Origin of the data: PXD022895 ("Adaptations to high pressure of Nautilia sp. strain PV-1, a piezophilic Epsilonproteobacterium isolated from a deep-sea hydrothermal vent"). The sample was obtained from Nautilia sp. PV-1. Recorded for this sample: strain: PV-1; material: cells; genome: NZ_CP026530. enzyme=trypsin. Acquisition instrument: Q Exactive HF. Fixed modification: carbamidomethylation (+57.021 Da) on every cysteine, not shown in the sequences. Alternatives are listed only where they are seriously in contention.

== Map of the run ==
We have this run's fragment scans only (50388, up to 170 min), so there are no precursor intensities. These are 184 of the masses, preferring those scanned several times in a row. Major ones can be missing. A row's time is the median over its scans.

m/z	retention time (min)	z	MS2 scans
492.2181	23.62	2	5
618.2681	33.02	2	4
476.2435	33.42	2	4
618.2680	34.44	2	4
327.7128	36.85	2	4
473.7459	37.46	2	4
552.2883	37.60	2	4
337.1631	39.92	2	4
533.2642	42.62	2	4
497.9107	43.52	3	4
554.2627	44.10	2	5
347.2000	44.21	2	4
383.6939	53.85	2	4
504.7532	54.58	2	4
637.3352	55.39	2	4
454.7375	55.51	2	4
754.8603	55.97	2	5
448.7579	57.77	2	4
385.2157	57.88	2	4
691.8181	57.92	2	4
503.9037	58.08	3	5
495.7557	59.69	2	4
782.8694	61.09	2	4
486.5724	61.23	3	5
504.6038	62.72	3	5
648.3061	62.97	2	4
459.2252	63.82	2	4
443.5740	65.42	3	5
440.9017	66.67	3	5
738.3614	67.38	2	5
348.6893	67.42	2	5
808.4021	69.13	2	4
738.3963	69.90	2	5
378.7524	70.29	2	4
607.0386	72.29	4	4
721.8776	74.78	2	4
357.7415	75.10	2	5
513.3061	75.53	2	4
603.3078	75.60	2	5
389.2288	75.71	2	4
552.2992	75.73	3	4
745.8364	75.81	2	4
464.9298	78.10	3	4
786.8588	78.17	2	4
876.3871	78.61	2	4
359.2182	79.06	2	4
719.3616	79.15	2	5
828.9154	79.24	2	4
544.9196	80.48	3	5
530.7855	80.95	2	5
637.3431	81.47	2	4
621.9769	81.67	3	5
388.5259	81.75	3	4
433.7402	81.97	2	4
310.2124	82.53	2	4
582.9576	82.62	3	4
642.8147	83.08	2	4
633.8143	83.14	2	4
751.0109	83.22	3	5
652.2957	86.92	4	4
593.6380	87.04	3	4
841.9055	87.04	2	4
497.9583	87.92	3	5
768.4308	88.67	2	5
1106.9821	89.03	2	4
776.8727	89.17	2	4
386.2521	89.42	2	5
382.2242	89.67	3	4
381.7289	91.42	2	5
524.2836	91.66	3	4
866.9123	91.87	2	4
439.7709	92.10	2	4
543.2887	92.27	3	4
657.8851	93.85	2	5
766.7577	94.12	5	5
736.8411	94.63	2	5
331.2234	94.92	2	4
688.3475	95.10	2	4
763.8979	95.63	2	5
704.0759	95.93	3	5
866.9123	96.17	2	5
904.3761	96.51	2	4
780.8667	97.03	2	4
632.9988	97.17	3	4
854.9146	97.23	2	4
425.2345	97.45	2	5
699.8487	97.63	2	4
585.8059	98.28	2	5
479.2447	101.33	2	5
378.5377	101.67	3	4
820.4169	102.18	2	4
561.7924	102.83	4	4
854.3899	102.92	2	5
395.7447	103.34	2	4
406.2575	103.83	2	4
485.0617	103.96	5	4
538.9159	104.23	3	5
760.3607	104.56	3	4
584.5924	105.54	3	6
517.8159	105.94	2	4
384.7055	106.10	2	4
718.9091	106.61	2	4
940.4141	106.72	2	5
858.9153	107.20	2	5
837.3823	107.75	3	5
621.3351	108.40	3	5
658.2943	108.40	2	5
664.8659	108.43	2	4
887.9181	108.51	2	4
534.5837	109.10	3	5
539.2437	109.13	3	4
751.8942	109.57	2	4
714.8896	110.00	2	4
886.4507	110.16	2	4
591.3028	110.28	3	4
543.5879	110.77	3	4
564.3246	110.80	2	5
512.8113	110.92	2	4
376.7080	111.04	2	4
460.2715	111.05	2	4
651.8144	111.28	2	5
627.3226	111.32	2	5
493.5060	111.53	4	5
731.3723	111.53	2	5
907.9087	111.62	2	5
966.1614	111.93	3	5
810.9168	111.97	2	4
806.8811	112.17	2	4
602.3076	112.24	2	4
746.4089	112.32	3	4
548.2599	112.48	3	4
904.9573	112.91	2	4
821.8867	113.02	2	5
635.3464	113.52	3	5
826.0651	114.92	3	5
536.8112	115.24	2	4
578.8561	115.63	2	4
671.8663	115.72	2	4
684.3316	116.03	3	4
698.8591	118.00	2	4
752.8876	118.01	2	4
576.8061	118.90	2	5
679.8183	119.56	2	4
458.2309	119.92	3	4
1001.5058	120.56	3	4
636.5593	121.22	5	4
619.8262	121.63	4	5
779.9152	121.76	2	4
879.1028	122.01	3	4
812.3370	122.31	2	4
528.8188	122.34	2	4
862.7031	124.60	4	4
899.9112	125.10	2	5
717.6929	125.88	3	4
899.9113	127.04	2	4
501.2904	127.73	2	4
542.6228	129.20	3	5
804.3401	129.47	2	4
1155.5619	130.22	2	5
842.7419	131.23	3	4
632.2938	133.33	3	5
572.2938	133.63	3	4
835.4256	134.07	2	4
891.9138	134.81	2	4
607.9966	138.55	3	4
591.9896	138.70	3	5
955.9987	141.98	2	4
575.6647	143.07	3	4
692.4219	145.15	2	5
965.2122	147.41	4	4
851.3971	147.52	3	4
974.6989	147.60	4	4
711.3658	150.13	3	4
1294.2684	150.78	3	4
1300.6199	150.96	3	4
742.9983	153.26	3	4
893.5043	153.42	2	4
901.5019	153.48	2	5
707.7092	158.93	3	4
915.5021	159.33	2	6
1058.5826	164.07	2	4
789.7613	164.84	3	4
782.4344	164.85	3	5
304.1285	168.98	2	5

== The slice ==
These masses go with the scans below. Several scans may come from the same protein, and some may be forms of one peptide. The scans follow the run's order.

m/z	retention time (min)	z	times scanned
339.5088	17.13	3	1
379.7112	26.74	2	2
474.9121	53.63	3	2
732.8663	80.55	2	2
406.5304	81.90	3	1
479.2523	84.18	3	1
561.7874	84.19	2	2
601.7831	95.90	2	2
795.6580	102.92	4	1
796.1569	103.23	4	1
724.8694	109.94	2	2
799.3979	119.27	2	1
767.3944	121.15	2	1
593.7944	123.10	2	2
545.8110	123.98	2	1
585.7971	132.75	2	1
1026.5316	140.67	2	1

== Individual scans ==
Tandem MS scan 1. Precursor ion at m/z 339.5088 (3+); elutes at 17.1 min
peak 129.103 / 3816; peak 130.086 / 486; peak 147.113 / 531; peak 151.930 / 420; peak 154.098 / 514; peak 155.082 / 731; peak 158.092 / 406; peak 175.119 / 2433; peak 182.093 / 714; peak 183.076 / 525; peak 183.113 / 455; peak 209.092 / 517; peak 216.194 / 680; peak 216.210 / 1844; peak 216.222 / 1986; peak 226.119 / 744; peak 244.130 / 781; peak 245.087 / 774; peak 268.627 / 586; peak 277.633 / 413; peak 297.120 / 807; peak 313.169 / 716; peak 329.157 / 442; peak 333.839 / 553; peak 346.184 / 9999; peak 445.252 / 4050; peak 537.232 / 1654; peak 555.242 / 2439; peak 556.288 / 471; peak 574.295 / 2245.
Fragment matches: y1 +R (175.119) | y3 +GN (346.184) | y4 +V (445.252) | y5 +E (574.295) | y1-NH3 (158.092) | y3-NH3 (329.157) | y5-H2O (556.288) | b2-H2O (182.093) | b2-NH3 (183.076) | b3-H2O (297.120) | b5-NH3 (555.242) | b5-H2O 2+ (277.633) | p-NH3 3+ (333.839) | DK internal (244.130)
Candidate peptides: {"QADKEVGNR": "99%"}

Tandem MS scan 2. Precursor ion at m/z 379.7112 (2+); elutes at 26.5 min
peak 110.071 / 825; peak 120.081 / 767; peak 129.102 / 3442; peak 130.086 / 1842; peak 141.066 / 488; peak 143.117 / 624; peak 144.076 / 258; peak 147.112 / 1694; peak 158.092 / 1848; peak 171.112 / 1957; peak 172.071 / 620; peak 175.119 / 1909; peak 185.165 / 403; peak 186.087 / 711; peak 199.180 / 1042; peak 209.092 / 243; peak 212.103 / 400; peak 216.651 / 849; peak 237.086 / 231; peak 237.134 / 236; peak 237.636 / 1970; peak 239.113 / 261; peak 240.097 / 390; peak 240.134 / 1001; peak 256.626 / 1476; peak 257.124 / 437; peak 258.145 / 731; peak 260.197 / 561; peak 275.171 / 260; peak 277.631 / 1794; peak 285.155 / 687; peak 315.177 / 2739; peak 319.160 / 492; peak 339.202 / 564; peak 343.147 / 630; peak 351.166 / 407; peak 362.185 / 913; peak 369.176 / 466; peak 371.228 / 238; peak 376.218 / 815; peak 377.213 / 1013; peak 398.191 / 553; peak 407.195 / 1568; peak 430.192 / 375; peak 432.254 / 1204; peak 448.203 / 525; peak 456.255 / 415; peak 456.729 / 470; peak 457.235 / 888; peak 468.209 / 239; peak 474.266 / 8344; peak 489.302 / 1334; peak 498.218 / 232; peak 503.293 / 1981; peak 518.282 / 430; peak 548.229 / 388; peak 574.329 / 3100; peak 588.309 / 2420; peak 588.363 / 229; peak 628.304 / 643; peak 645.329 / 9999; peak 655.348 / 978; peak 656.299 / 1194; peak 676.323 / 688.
Fragment matches: y1 +R (175.119) | y3 +TT (377.213) | y4 +P (474.266) | y4 2+ (237.636) | y5 +N (588.309) | y6 +G (645.329) | b2 +IG (171.112) | b3 +N (285.155) | y1-NH3 (158.092) | y4-H2O (456.255) | y4-NH3 (457.235) | y6-NH3 (628.304) | a2 (143.117) | GN-CO internal (144.076) | GN internal (172.071) | NP internal (212.103)
Candidate peptides: {"IGNPTTR": "98%"}

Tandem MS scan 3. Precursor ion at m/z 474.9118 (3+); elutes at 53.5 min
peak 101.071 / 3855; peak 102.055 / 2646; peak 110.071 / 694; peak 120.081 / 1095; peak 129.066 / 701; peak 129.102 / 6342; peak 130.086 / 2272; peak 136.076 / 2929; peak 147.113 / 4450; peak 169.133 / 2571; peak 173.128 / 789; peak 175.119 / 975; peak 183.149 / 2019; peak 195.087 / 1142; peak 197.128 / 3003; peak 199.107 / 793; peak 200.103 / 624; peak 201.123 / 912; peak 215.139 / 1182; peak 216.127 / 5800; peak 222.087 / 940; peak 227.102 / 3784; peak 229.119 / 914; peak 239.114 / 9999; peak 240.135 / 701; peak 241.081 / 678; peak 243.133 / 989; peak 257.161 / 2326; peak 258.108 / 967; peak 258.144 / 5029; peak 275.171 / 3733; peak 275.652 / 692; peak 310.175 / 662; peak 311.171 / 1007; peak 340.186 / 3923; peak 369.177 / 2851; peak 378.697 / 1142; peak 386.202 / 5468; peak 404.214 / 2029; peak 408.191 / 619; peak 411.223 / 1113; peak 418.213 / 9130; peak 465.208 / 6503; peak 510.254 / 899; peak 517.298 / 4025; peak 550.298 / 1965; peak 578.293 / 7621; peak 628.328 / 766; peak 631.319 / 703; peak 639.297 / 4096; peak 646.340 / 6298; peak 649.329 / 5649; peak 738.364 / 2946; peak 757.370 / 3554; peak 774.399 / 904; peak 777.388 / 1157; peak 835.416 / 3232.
Fragment matches: none made
Candidate peptides: unassigned

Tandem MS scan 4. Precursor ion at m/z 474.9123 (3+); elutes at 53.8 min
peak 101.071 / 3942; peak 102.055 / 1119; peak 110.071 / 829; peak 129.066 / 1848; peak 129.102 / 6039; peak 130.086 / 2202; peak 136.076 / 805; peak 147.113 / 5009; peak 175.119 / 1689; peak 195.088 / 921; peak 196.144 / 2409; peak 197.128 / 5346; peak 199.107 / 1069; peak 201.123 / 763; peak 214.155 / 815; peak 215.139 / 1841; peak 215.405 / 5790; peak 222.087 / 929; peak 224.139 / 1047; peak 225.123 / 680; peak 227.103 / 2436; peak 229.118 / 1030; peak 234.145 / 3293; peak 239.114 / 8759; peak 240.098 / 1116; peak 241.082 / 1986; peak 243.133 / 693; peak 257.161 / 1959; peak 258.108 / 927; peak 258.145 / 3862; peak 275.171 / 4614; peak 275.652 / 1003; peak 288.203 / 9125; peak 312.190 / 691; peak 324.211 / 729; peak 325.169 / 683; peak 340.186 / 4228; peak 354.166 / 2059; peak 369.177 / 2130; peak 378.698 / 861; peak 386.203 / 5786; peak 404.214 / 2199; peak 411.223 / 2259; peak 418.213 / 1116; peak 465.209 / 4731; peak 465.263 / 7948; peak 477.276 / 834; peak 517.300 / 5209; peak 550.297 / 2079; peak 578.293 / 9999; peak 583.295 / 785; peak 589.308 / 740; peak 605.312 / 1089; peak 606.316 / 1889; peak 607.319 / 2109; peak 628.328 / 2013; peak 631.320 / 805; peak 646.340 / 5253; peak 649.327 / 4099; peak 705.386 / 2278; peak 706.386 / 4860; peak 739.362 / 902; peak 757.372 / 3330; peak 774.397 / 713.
Fragment matches: none made
Candidate peptides: unassigned

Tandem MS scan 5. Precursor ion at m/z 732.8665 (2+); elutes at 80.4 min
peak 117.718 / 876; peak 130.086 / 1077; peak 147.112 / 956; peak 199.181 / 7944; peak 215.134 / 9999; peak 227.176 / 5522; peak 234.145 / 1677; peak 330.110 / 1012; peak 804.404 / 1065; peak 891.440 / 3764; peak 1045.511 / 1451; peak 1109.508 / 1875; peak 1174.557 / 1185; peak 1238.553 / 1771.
Fragment matches: y1 +K (147.112) | y2 +S (234.145) | y7 (804.404) | y8 +S (891.440) | y10 +AM[Oxidation] (1109.508) | y11 +E (1238.553) | b2 +LL (227.176) | y1-NH3 (130.086) | y10-CH4SO (1045.511) | y11-CH4SO (1174.557) | a2 (199.181)
Candidate peptides: {"LLEAM[Oxidation]SDDLNISK": "99%"}

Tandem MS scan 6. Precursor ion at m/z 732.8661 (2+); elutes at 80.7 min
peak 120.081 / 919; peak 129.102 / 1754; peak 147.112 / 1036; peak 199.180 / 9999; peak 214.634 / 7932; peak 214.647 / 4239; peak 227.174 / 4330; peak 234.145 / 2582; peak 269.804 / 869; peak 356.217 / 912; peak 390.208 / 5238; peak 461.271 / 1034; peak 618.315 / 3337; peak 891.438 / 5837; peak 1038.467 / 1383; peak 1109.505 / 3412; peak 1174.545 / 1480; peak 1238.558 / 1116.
The same precursor as scan 5 and at about the same time. Shared peaks include scan 5's b2, y1, y2, y8, y10 and y11.
Fragment matches: y1 +K (147.112) | y2 +S (234.145) | y4 +NI (461.271) | y8 (891.438) | y9 +M[Oxidation] (1038.467) | y10 +A (1109.505) | y11 +E (1238.558) | b2 +LL (227.174) | b3 +E (356.217) | y1-H2O (129.102) | y11-CH4SO (1174.545) | a2 (199.180)
Candidate peptides: {"LLEAM[Oxidation]SDDLNISK": "99%"}

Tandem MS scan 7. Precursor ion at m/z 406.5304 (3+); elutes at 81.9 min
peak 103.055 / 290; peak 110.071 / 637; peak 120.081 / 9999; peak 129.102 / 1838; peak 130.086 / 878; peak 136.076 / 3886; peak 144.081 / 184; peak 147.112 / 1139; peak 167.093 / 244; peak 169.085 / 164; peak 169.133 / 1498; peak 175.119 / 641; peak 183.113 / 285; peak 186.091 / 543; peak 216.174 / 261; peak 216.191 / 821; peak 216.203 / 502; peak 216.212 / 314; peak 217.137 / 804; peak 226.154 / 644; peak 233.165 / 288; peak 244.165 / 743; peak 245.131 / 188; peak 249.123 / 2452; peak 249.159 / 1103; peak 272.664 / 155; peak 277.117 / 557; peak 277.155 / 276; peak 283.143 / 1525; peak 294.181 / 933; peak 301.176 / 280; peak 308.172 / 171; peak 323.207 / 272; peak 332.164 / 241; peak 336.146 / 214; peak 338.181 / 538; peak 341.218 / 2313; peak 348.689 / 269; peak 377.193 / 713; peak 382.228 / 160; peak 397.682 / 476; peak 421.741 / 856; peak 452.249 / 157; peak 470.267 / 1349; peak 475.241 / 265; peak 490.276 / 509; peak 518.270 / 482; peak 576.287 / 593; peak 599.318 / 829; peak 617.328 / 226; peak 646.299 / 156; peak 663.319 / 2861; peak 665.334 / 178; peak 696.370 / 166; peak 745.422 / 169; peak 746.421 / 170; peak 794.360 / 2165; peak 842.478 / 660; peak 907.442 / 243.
Fragment matches: y1 +R (175.119) | y2 +Y (338.181) | y3 +H (475.241) | y4 +T (576.287) | y5 +S (663.319) | y5 2+ (332.164) | y6 +M (794.360) | y6 2+ (397.682) | y7 +L (907.442) | y5-NH3 (646.299) | a2 (283.143) | LM-CO internal (217.137) | LM internal (245.131) | YL-CO internal (249.159) | YL internal (277.155) | imm(H) (110.071) | imm(F) (120.081) | imm(Y) (136.076)
Candidate peptides: {"FYLMSTHYR": "99%"}
Probably co-isolated: FEPPKFEPPK (3+, m/z 405.88): y1 (147.112) | y2 (244.165) | b2 (277.117) | y3 (341.218) | b5 (599.318) | y5 (617.328) | y6 (745.422) | y7 (842.478)

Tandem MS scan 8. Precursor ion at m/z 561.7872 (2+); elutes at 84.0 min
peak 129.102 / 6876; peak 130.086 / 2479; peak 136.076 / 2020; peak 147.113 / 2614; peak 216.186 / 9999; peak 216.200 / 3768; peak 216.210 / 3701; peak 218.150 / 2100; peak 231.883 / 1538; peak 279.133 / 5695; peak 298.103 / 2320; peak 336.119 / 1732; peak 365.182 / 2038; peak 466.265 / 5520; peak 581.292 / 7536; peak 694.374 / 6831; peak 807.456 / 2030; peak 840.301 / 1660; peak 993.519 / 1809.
Fragment matches: y1 +K (147.113) | y4 +YGV (466.265) | y5 +D (581.292) | y6 +L (694.374) | y7 +L (807.456) | y9 +GE (993.519) | y1-H2O (129.102) | y1-NH3 (130.086) | b3-H2O (298.103) | DYG internal (336.119) | imm(Y) (136.076)
Candidate peptides: {"EGELLDYGVK": "99%"}

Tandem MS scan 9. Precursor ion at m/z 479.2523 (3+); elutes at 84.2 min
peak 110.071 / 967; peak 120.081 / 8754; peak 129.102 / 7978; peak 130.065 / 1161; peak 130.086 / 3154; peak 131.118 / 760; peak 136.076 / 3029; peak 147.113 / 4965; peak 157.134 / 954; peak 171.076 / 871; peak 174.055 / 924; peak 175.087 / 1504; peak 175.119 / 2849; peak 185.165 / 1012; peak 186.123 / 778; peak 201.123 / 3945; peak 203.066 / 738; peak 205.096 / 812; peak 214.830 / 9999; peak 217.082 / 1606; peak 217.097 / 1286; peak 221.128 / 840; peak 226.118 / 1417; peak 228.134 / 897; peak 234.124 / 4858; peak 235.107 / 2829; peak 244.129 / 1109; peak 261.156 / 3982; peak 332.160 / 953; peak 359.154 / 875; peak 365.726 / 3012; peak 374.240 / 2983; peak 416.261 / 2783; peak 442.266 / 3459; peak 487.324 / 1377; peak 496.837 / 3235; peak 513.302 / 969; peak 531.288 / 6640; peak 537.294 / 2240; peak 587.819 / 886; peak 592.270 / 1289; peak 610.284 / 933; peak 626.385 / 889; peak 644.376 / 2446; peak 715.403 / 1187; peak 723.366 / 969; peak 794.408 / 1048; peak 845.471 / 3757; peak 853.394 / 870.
Fragment matches: y1 +K (147.113) | y2 +N (261.156) | y3 +I (374.240) | y4 +I (487.324) | y6 2+ +DK (365.726) | y7 +D (845.471) | y9 2+ +DI (537.294) | y10 2+ +T (587.819) | y1-H2O (129.102) | y1-NH3 (130.086) | y2-NH3 (244.129) | a2 (234.124) | DDK internal (359.154) | imm(F) (120.081)
Candidate peptides: {"NFTDIDDKIINK": "99%"}

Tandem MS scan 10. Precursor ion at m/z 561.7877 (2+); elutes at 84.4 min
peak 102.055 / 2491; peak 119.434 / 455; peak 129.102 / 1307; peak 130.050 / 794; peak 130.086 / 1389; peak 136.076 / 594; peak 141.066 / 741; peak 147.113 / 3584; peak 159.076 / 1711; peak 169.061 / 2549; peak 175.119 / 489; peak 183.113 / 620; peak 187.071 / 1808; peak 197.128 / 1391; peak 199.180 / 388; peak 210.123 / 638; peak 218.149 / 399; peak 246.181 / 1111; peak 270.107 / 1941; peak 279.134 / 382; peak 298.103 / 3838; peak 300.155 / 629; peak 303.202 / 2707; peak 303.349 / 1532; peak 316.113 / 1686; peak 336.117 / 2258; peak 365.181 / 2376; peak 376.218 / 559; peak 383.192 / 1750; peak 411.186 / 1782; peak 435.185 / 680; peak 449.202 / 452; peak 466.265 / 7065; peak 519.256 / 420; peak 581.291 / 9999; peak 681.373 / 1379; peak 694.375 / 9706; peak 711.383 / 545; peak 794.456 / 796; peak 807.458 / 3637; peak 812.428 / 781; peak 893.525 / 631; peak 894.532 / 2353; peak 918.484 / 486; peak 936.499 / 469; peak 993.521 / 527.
Same precursor as scan 8 and at about the same time. Shared peaks include scan 8's y1, y4, y5, y6, y7 and y9.
Fragment matches: y1 +K (147.113) | y2 +V (246.181) | y3 +G (303.202) | y4 +Y (466.265) | y5 +D (581.291) | y6 +L (694.375) | y7 +L (807.458) | y8 +E (936.499) | y9 +G (993.521) | b2 +EG (187.071) | b3 +E (316.113) | y1-H2O (129.102) | y1-NH3 (130.086) | y8-H2O (918.484) | b2-H2O (169.061) | b3-H2O (298.103) | b4-H2O (411.186) | a1 (102.055) | a2 (159.076) | GEL internal (300.155) | DYG internal (336.117) | DYGV internal (435.185) | LDYG internal (449.202) | imm(Y) (136.076)
Candidate peptides: {"EGELLDYGVK": "99%"}

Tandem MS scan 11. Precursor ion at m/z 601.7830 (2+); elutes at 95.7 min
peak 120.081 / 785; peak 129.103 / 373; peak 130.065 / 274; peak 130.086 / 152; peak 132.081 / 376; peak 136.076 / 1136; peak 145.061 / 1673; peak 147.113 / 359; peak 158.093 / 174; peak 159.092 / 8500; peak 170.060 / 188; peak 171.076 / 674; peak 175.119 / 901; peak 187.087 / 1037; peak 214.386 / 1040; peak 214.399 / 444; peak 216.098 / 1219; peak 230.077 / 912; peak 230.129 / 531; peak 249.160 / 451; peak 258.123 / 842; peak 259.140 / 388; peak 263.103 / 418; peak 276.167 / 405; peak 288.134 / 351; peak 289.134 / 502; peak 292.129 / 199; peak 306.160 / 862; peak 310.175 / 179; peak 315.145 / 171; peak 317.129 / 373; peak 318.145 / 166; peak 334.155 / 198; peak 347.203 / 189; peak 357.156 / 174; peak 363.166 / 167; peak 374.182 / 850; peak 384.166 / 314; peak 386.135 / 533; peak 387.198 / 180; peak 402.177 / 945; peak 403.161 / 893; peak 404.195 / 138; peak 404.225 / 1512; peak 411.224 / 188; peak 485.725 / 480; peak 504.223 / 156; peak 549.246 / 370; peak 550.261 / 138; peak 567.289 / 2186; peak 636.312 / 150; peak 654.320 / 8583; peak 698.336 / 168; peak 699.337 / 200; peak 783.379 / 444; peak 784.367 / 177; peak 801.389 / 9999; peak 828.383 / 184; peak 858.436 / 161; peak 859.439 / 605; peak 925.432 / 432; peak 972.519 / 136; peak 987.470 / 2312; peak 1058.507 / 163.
Fragment matches: y1 +R (175.119) | y2 +T (276.167) | y3 +A (347.203) | y4 +G (404.225) | y5 +Y (567.289) | y6 +S (654.320) | y7 +F (801.389) | y8 +W (987.470) | y9 +A (1058.507) | b2 +SG (145.061) | b3 +A (216.098) | b4 +W (402.177) | b5 +F (549.246) | y1-NH3 (158.093) | y2-NH3 (259.140) | y4-NH3 (387.198) | y5-NH3 (550.261) | y6-H2O (636.312) | y7-H2O (783.379) | y7-NH3 (784.367) | y8-NH3 2+ (485.725) | b4-H2O (384.166) | a4 (374.182) | AW-CO internal (230.129) | AW internal (258.123) | YGA internal (292.129) | WF-CO internal (306.160) | GAW internal (315.145) | WF internal (334.155) | imm(F) (120.081) | imm(Y) (136.076) | imm(W) (159.092)
Candidate peptides: {"SGAWFSYGATR": "99%"}

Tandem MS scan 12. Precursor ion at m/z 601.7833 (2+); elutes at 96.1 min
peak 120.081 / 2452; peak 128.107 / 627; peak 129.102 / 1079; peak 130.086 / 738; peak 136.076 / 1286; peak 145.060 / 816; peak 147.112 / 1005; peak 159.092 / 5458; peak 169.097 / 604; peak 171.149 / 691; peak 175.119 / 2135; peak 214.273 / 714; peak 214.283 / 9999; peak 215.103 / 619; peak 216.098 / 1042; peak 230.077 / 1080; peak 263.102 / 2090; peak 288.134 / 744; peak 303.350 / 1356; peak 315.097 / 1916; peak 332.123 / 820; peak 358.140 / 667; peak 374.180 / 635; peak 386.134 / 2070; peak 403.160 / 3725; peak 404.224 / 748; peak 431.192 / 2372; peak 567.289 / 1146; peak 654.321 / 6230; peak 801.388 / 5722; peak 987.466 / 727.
Same precursor as scan 11 and at about the same time. Shared peaks include that scan's b2, b3, y1, y4, y5, y6, y7 and y8.
Fragment matches: y1 +R (175.119) | y4 +GAT (404.224) | y5 +Y (567.289) | y6 +S (654.321) | y7 +F (801.388) | y8 +W (987.466) | b2 +SG (145.060) | b3 +A (216.098) | imm(F) (120.081) | imm(Y) (136.076) | imm(W) (159.092)
Candidate peptides: {"SGAWFSYGATR": "99%"}

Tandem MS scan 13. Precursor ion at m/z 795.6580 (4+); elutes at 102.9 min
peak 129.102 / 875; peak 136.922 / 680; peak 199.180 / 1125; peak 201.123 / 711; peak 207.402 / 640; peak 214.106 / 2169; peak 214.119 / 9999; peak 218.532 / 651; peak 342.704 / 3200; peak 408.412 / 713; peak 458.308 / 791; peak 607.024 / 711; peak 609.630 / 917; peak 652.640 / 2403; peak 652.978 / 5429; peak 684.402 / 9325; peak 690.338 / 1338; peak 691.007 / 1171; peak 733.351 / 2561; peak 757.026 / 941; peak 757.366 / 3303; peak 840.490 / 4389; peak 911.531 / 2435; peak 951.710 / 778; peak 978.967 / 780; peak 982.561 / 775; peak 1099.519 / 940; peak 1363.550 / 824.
Fragment matches: y4 (458.308) | y6 +PE (684.402) | y6 2+ (342.704) | y8 +GV (840.490) | y9 +A (911.531) | y10 +A (982.561) | b2 +SL (201.123) | b17 3+ (609.630) | b18 3+ +E (652.640) | b19 3+ +L (690.338) | b20 2+ +E (1099.519) | b20 3+ (733.351) | b21 3+ +A (757.026) | b18 3+ isotope (652.978)
Candidate peptides: {"SLATHPASTTHQQLSHEELEAAGVPEGLIR": "90%"}

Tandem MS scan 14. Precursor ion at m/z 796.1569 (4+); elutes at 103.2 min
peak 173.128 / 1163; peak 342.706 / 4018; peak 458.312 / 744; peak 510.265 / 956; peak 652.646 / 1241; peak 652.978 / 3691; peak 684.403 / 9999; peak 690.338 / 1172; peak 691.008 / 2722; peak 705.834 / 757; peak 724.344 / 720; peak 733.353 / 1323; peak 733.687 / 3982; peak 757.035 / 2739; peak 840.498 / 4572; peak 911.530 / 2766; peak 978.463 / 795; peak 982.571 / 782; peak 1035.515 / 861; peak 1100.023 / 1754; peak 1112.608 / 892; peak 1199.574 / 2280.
Fragment matches: y4 (458.312) | y6 +PE (684.403) | y6 2+ (342.706) | y8 +GV (840.498) | y9 +A (911.530) | y10 +A (982.571) | b5 (510.265) | b18 2+ (978.463) | b18 3+ (652.646) | b19 3+ +L (690.338) | b20 3+ +E (733.353) | b21 3+ +A (757.035) | a2 (173.128) | b18 3+ isotope (652.978) | b20 3+ isotope (733.687)
Candidate peptides: {"SLATHPASTTHQQLSHEELEAAGVPEGLIR at M+2": "45%", "SLATHPASTTHQ[Deamidated]QLSHEELEAAGVPEGLIR at M+1": "20%", "SLATHPASTTHQQ[Deamidated]LSHEELEAAGVPEGLIR at M+1": "20%"}
The 1 Da shift has two readings: isotope or deamidation.

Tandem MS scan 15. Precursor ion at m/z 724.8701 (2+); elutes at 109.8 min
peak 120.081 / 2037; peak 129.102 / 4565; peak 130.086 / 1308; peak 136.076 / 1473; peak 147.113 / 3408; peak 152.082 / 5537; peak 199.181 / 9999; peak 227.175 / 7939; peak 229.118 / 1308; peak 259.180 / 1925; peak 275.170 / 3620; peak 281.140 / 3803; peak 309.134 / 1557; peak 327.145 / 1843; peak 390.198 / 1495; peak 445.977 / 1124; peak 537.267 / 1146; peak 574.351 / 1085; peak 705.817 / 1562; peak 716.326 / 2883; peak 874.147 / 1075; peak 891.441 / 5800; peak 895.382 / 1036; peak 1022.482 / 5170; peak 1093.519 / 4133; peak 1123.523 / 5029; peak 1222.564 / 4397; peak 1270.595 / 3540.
Compared with scan 6, the neutral mass is about 15.99 Da lighter. Recurring here: scan 6's b2, y1 and y8. Shifted by that mass: scan 6's y9 to 1022.482, y10 to 1093.519, y11 to 1222.564.
Fragment matches: y1 +K (147.113) | y5 (574.351) | y8 +SDD (891.441) | y9 +M (1022.482) | y10 +A (1093.519) | y11 +E (1222.564) | b2 +LL (227.175) | y1-H2O (129.102) | y1-NH3 (130.086) | a2 (199.181) | DL internal (229.118)
Candidate peptides: {"LLEAMSDDLNISK": "99%"}

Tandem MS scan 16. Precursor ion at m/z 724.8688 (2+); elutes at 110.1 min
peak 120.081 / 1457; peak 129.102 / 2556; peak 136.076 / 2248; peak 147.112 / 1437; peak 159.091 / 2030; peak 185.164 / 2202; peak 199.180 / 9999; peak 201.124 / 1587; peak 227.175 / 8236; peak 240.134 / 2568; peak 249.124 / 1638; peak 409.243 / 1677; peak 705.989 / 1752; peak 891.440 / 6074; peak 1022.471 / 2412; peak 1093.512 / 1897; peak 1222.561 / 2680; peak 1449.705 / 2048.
Same precursor as scan 15 and at about the same time. Recurring here: scan 15's b2, y1, y8, y9, y10 and y11.
Fragment matches: y1 +K (147.112) | y8 (891.440) | y9 +M (1022.471) | y10 +A (1093.512) | y11 +E (1222.561) | b2 +LL (227.175) | y1-H2O (129.102) | b4-H2O (409.243) | a2 (199.180) | IS internal (201.124)
Candidate peptides: {"LLEAMSDDLNISK": "90%"}

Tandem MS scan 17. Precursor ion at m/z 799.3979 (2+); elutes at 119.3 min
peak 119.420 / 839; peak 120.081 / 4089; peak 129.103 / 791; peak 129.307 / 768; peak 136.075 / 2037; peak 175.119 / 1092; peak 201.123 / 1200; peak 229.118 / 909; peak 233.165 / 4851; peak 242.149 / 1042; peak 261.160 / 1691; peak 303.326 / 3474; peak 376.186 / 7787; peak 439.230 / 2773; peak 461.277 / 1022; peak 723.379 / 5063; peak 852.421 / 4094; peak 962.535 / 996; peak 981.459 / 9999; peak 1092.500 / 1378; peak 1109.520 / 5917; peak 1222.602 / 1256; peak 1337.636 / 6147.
Fragment matches: y1 +R (175.119) | y3 +YT (439.230) | y6 +GNI (723.379) | y7 +E (852.421) | y8 +E (981.459) | y9 +Q (1109.520) | y10 +L (1222.602) | y11 +D (1337.636) | b2 +LF (261.160) | b3 +D (376.186) | y9-NH3 (1092.500) | a2 (233.165) | DL-CO internal (201.123) | DL internal (229.118) | LQ internal (242.149) | imm(F) (120.081) | imm(Y) (136.075)
Candidate peptides: {"LFDLQEEGNIYTR": "99%"}

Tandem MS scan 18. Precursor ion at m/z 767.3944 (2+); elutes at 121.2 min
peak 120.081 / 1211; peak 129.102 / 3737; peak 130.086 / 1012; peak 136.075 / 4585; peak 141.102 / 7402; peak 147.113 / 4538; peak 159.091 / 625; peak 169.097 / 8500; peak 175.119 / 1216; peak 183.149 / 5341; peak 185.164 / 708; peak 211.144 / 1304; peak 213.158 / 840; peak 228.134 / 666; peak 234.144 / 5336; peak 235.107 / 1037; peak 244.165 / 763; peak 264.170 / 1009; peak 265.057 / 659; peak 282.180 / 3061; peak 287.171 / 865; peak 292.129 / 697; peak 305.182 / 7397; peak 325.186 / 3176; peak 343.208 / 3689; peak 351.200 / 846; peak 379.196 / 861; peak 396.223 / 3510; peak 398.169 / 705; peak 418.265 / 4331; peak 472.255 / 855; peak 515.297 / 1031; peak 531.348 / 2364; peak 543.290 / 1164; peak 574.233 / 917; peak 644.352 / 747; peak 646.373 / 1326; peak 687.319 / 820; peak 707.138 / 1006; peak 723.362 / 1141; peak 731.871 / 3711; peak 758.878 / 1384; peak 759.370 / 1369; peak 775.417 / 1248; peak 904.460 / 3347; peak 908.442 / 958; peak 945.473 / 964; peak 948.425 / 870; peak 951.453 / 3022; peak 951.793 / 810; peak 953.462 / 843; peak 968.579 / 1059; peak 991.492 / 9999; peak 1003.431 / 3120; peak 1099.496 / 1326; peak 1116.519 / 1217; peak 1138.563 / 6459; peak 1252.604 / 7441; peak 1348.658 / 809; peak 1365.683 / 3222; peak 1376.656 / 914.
Fragment matches: y1 +K (147.113) | y2 +S (234.144) | y3 +A (305.182) | y4 +I (418.265) | y5 +L (531.348) | y6 +D (646.373) | y7 +E (775.417) | y8 +E (904.460) | y9 +S (991.492) | y10 +F (1138.563) | y11 +N (1252.604) | y12 +L (1365.683) | y13 2+ +P (731.871) | b2 +AP (169.097) | b3 +L (282.180) | b4 +N (396.223) | b5 +F (543.290) | b7 +SE (759.370) | b9 +ED (1003.431) | b10 +L (1116.519) | y1-H2O (129.102) | y1-NH3 (130.086) | y3-H2O (287.171) | y12-NH3 (1348.658) | y13-NH3 2+ (723.362) | b3-H2O (264.170) | b4-NH3 (379.196) | b10-NH3 (1099.496) | a2 (141.102) | a5 (515.297) | p-NH3 2+ (758.878) | PL-CO internal (183.149) | PL internal (211.144) | LN internal (228.134) | FS internal (235.107) | PLN internal (325.186) | PLNF internal (472.255) | imm(F) (120.081)
Candidate peptides: {"APLNFSEEDLIASK": "99%"}

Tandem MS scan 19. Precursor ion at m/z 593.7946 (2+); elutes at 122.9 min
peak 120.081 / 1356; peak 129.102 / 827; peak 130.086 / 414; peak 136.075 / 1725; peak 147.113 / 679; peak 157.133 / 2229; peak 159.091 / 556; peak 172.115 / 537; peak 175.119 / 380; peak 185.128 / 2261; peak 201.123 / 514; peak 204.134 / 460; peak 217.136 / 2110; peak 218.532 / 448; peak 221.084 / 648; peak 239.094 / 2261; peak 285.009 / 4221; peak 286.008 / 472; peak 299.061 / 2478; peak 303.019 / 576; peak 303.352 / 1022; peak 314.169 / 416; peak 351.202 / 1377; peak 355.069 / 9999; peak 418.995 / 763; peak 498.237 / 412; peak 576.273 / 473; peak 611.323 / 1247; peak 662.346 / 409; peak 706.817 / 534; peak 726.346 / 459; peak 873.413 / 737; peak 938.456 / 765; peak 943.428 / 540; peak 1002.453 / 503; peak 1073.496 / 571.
Fragment matches: y1 +K (147.113) | y2 +G (204.134) | y3 +F (351.202) | y4 +M[Oxidation] (498.237) | y5 +I (611.323) | y6 +D (726.346) | y7 +F (873.413) | y8 +E (1002.453) | y9 +A (1073.496) | b2 +IA (185.128) | b3 +E (314.169) | y1-H2O (129.102) | y1-NH3 (130.086) | y6-CH4SO (662.346) | y8-CH4SO (938.456) | a2 (157.133) | imm(F) (120.081)
Candidate peptides: {"IAEFDIM[Oxidation]FGK": "99%"}

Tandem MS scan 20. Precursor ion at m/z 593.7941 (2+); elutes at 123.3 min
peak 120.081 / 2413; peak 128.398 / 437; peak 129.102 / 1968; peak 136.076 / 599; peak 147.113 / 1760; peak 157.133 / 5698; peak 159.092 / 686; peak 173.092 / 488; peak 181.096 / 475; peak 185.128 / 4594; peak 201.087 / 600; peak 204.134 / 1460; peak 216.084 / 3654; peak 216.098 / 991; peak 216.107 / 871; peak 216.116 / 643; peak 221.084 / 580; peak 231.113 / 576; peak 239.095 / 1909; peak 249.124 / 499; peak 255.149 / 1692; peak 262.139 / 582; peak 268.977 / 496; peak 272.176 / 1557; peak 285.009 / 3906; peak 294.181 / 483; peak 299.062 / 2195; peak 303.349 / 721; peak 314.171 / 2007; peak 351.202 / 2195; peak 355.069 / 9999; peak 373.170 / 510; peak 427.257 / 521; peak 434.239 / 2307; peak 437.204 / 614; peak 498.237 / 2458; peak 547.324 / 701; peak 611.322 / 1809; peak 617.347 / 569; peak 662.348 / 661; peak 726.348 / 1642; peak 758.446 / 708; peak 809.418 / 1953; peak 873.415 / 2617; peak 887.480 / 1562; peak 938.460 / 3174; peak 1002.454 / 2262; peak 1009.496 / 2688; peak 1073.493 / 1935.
Same precursor as scan 19 and at about the same time. Recurring here: that scan's y2, y3, y4, y5, y6, y7, y8 and y9.
Fragment matches: y1 +K (147.113) | y2 +G (204.134) | y3 +F (351.202) | y4 +M[Oxidation] (498.237) | y5 +I (611.322) | y6 +D (726.348) | y7 +F (873.415) | y8 +E (1002.454) | y9 +A (1073.493) | b2 +IA (185.128) | b3 +E (314.171) | y1-H2O (129.102) | y4-CH4SO (434.239) | y5-CH4SO (547.324) | y6-CH4SO (662.348) | y7-CH4SO (809.418) | y8-CH4SO (938.460) | y9-CH4SO (1009.496) | a2 (157.133) | imm(F) (120.081)
Candidate peptides: {"IAEFDIM[Oxidation]FGK": "99%"}

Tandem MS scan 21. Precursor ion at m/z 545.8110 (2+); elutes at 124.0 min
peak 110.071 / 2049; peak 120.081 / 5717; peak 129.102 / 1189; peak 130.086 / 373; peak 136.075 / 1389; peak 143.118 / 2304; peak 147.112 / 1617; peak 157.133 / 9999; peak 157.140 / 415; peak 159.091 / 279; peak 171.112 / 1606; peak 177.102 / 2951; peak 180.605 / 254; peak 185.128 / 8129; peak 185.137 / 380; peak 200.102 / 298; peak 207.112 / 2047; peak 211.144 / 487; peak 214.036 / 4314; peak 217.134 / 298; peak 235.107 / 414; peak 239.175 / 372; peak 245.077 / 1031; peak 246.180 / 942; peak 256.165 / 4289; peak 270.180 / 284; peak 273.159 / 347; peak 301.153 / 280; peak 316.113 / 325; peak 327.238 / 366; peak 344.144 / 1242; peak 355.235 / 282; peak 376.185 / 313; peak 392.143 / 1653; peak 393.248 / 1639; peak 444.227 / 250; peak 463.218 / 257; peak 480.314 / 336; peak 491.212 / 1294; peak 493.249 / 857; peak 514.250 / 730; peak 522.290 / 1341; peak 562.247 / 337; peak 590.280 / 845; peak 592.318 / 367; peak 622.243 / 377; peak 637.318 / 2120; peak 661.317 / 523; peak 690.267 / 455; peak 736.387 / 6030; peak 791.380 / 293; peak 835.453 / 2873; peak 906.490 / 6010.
Fragment matches: y1 +K (147.112) | y2 +V (246.180) | y3 +F (393.248) | y4 +E (522.290) | y5 +D (637.318) | y6 +V (736.387) | y7 +V (835.453) | y8 +A (906.490) | b2 +AL (185.128) | b3 +A (256.165) | b4 +V (355.235) | y1-H2O (129.102) | y1-NH3 (130.086) | a2 (157.133) | a4 (327.238) | AV-CO internal (143.118) | AV internal (171.112) | DE internal (245.077) | AVV internal (270.180) | VDE internal (344.144) | EFV internal (376.185) | DEF internal (392.143) | VDEF internal (491.212) | imm(F) (120.081)
Candidate peptides: {"ALAVVDEFVK": "99%"}

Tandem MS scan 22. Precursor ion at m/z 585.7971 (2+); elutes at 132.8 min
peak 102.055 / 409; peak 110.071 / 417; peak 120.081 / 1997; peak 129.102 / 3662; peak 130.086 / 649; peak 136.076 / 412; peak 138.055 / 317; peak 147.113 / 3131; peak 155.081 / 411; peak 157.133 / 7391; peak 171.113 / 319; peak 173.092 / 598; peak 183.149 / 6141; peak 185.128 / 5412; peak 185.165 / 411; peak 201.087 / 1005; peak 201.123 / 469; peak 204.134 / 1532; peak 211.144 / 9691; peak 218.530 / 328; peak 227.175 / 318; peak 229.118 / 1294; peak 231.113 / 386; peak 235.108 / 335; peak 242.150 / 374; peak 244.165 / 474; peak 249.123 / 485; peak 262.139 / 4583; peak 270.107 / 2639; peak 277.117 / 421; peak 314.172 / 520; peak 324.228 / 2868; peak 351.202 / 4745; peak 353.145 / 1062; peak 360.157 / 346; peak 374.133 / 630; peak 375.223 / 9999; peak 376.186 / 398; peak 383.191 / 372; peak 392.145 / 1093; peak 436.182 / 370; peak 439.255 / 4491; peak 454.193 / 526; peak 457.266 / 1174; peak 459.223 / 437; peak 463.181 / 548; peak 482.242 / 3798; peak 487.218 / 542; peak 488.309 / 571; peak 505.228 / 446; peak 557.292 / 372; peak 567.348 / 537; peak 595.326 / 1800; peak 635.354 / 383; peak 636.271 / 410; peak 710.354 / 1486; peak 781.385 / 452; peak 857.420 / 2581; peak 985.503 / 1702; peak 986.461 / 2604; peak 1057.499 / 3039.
Compared with scan 20, the neutral mass is about 15.99 Da lighter. The peaks in common include that scan's b2, b3, y1, y2 and y3. Moved by the same mass: that scan's y4 to 482.242, y5 to 595.326, y6 to 710.354, y7 to 857.420, y8 to 986.461.
Fragment matches: y1 +K (147.113) | y2 +G (204.134) | y3 +F (351.202) | y4 +M (482.242) | y5 +I (595.326) | y6 +D (710.354) | y7 +F (857.420) | y8 +E (986.461) | y9 +A (1057.499) | b2 +IA (185.128) | b3 +E (314.172) | y1-H2O (129.102) | y1-NH3 (130.086) | a2 (157.133) | DIM internal (360.157) | EFD-H2O internal (374.133) | FDI internal (376.186) | EFD internal (392.145) | AEFD internal (463.181) | EFDI internal (505.228) | imm(E) (102.055) | imm(F) (120.081)
Candidate peptides: {"IAEFDIMFGK": "99%"}

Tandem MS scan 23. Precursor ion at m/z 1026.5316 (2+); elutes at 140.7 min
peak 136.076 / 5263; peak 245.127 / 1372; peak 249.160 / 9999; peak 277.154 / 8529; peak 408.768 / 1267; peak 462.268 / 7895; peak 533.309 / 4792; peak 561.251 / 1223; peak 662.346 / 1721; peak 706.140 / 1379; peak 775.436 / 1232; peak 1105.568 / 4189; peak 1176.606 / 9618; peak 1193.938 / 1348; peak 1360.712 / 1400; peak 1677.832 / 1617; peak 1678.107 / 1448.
Fragment matches: y4 (462.268) | y5 +A (533.309) | y6 +E (662.346) | y7 +I (775.436) | y10 +GCI (1105.568) | y11 +A (1176.606) | y13 +AI (1360.712) | b2 +YI (277.154) | a2 (249.160) | PF internal (245.127) | imm(Y) (136.076)
Candidate peptides: {"YIVGN[Deamidated]GSAIAGCIIEAPFAK": "70%", "YIVGNGSAIAGCIIEAPFAK at M+1": "15%"}
The 1 Da shift has two readings: isotope or deamidation.

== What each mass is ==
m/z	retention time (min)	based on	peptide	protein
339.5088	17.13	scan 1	QADKEVGNR	recA
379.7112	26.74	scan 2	IGNPTTR	O-succinylhomoserine sulfhydrylase (B9L9I4)
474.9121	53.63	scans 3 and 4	no label	-
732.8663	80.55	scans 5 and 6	LLEAM[Oxidation]SDDLNISK	cysS
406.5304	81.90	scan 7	FYLMSTHYR	cysS
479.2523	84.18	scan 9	NFTDIDDKIINK	cysS
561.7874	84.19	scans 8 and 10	EGELLDYGVK	recA
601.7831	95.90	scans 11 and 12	SGAWFSYGATR	recA
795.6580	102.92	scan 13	SLATHPASTTHQQLSHEELEAAGVPEGLIR	O-succinylhomoserine sulfhydrylase (B9L9I4)
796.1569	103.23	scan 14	SLATHPASTTHQQLSHEELEAAGVPEGLIR at M+2 (uncertain)	O-succinylhomoserine sulfhydrylase (B9L9I4)
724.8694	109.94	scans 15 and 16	LLEAMSDDLNISK	cysS
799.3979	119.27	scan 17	LFDLQEEGNIYTR	O-succinylhomoserine sulfhydrylase (B9L9I4)
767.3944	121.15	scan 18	APLNFSEEDLIASK	cysS
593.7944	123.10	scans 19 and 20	IAEFDIM[Oxidation]FGK	recA
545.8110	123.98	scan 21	ALAVVDEFVK	cysS
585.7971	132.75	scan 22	IAEFDIMFGK	recA
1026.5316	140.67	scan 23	YIVGN[Deamidated]GSAIAGCIIEAPFAK (uncertain)	O-succinylhomoserine sulfhydrylase (B9L9I4)

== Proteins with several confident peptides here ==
- Scans 1, 8, 10, 11, 12, 19, 20 and 22: 4 peptides of Protein RecA (recA, B9L7U2, Nautilia profundicola). These scans cover residues 233-241, 257-266, 271-280 and 287-297 of its 350 residues.
- Scans 2, 13, 14, 17 and 23: 4 peptides of O-succinylhomoserine sulfhydrylase (NAMH_0889, B9L9I4, Nautilia profundicola). These scans cover residues 41-60, 204-223 and 368-397 of its 420 residues.
- Scans 5, 6, 7, 9, 15, 16, 18 and 21: 5 peptides of Cysteine--tRNA ligase (cysS, B9L9P4, Nautilia profundicola). These scans cover residues 65-76, 293-315 and 344-366 of its 464 residues.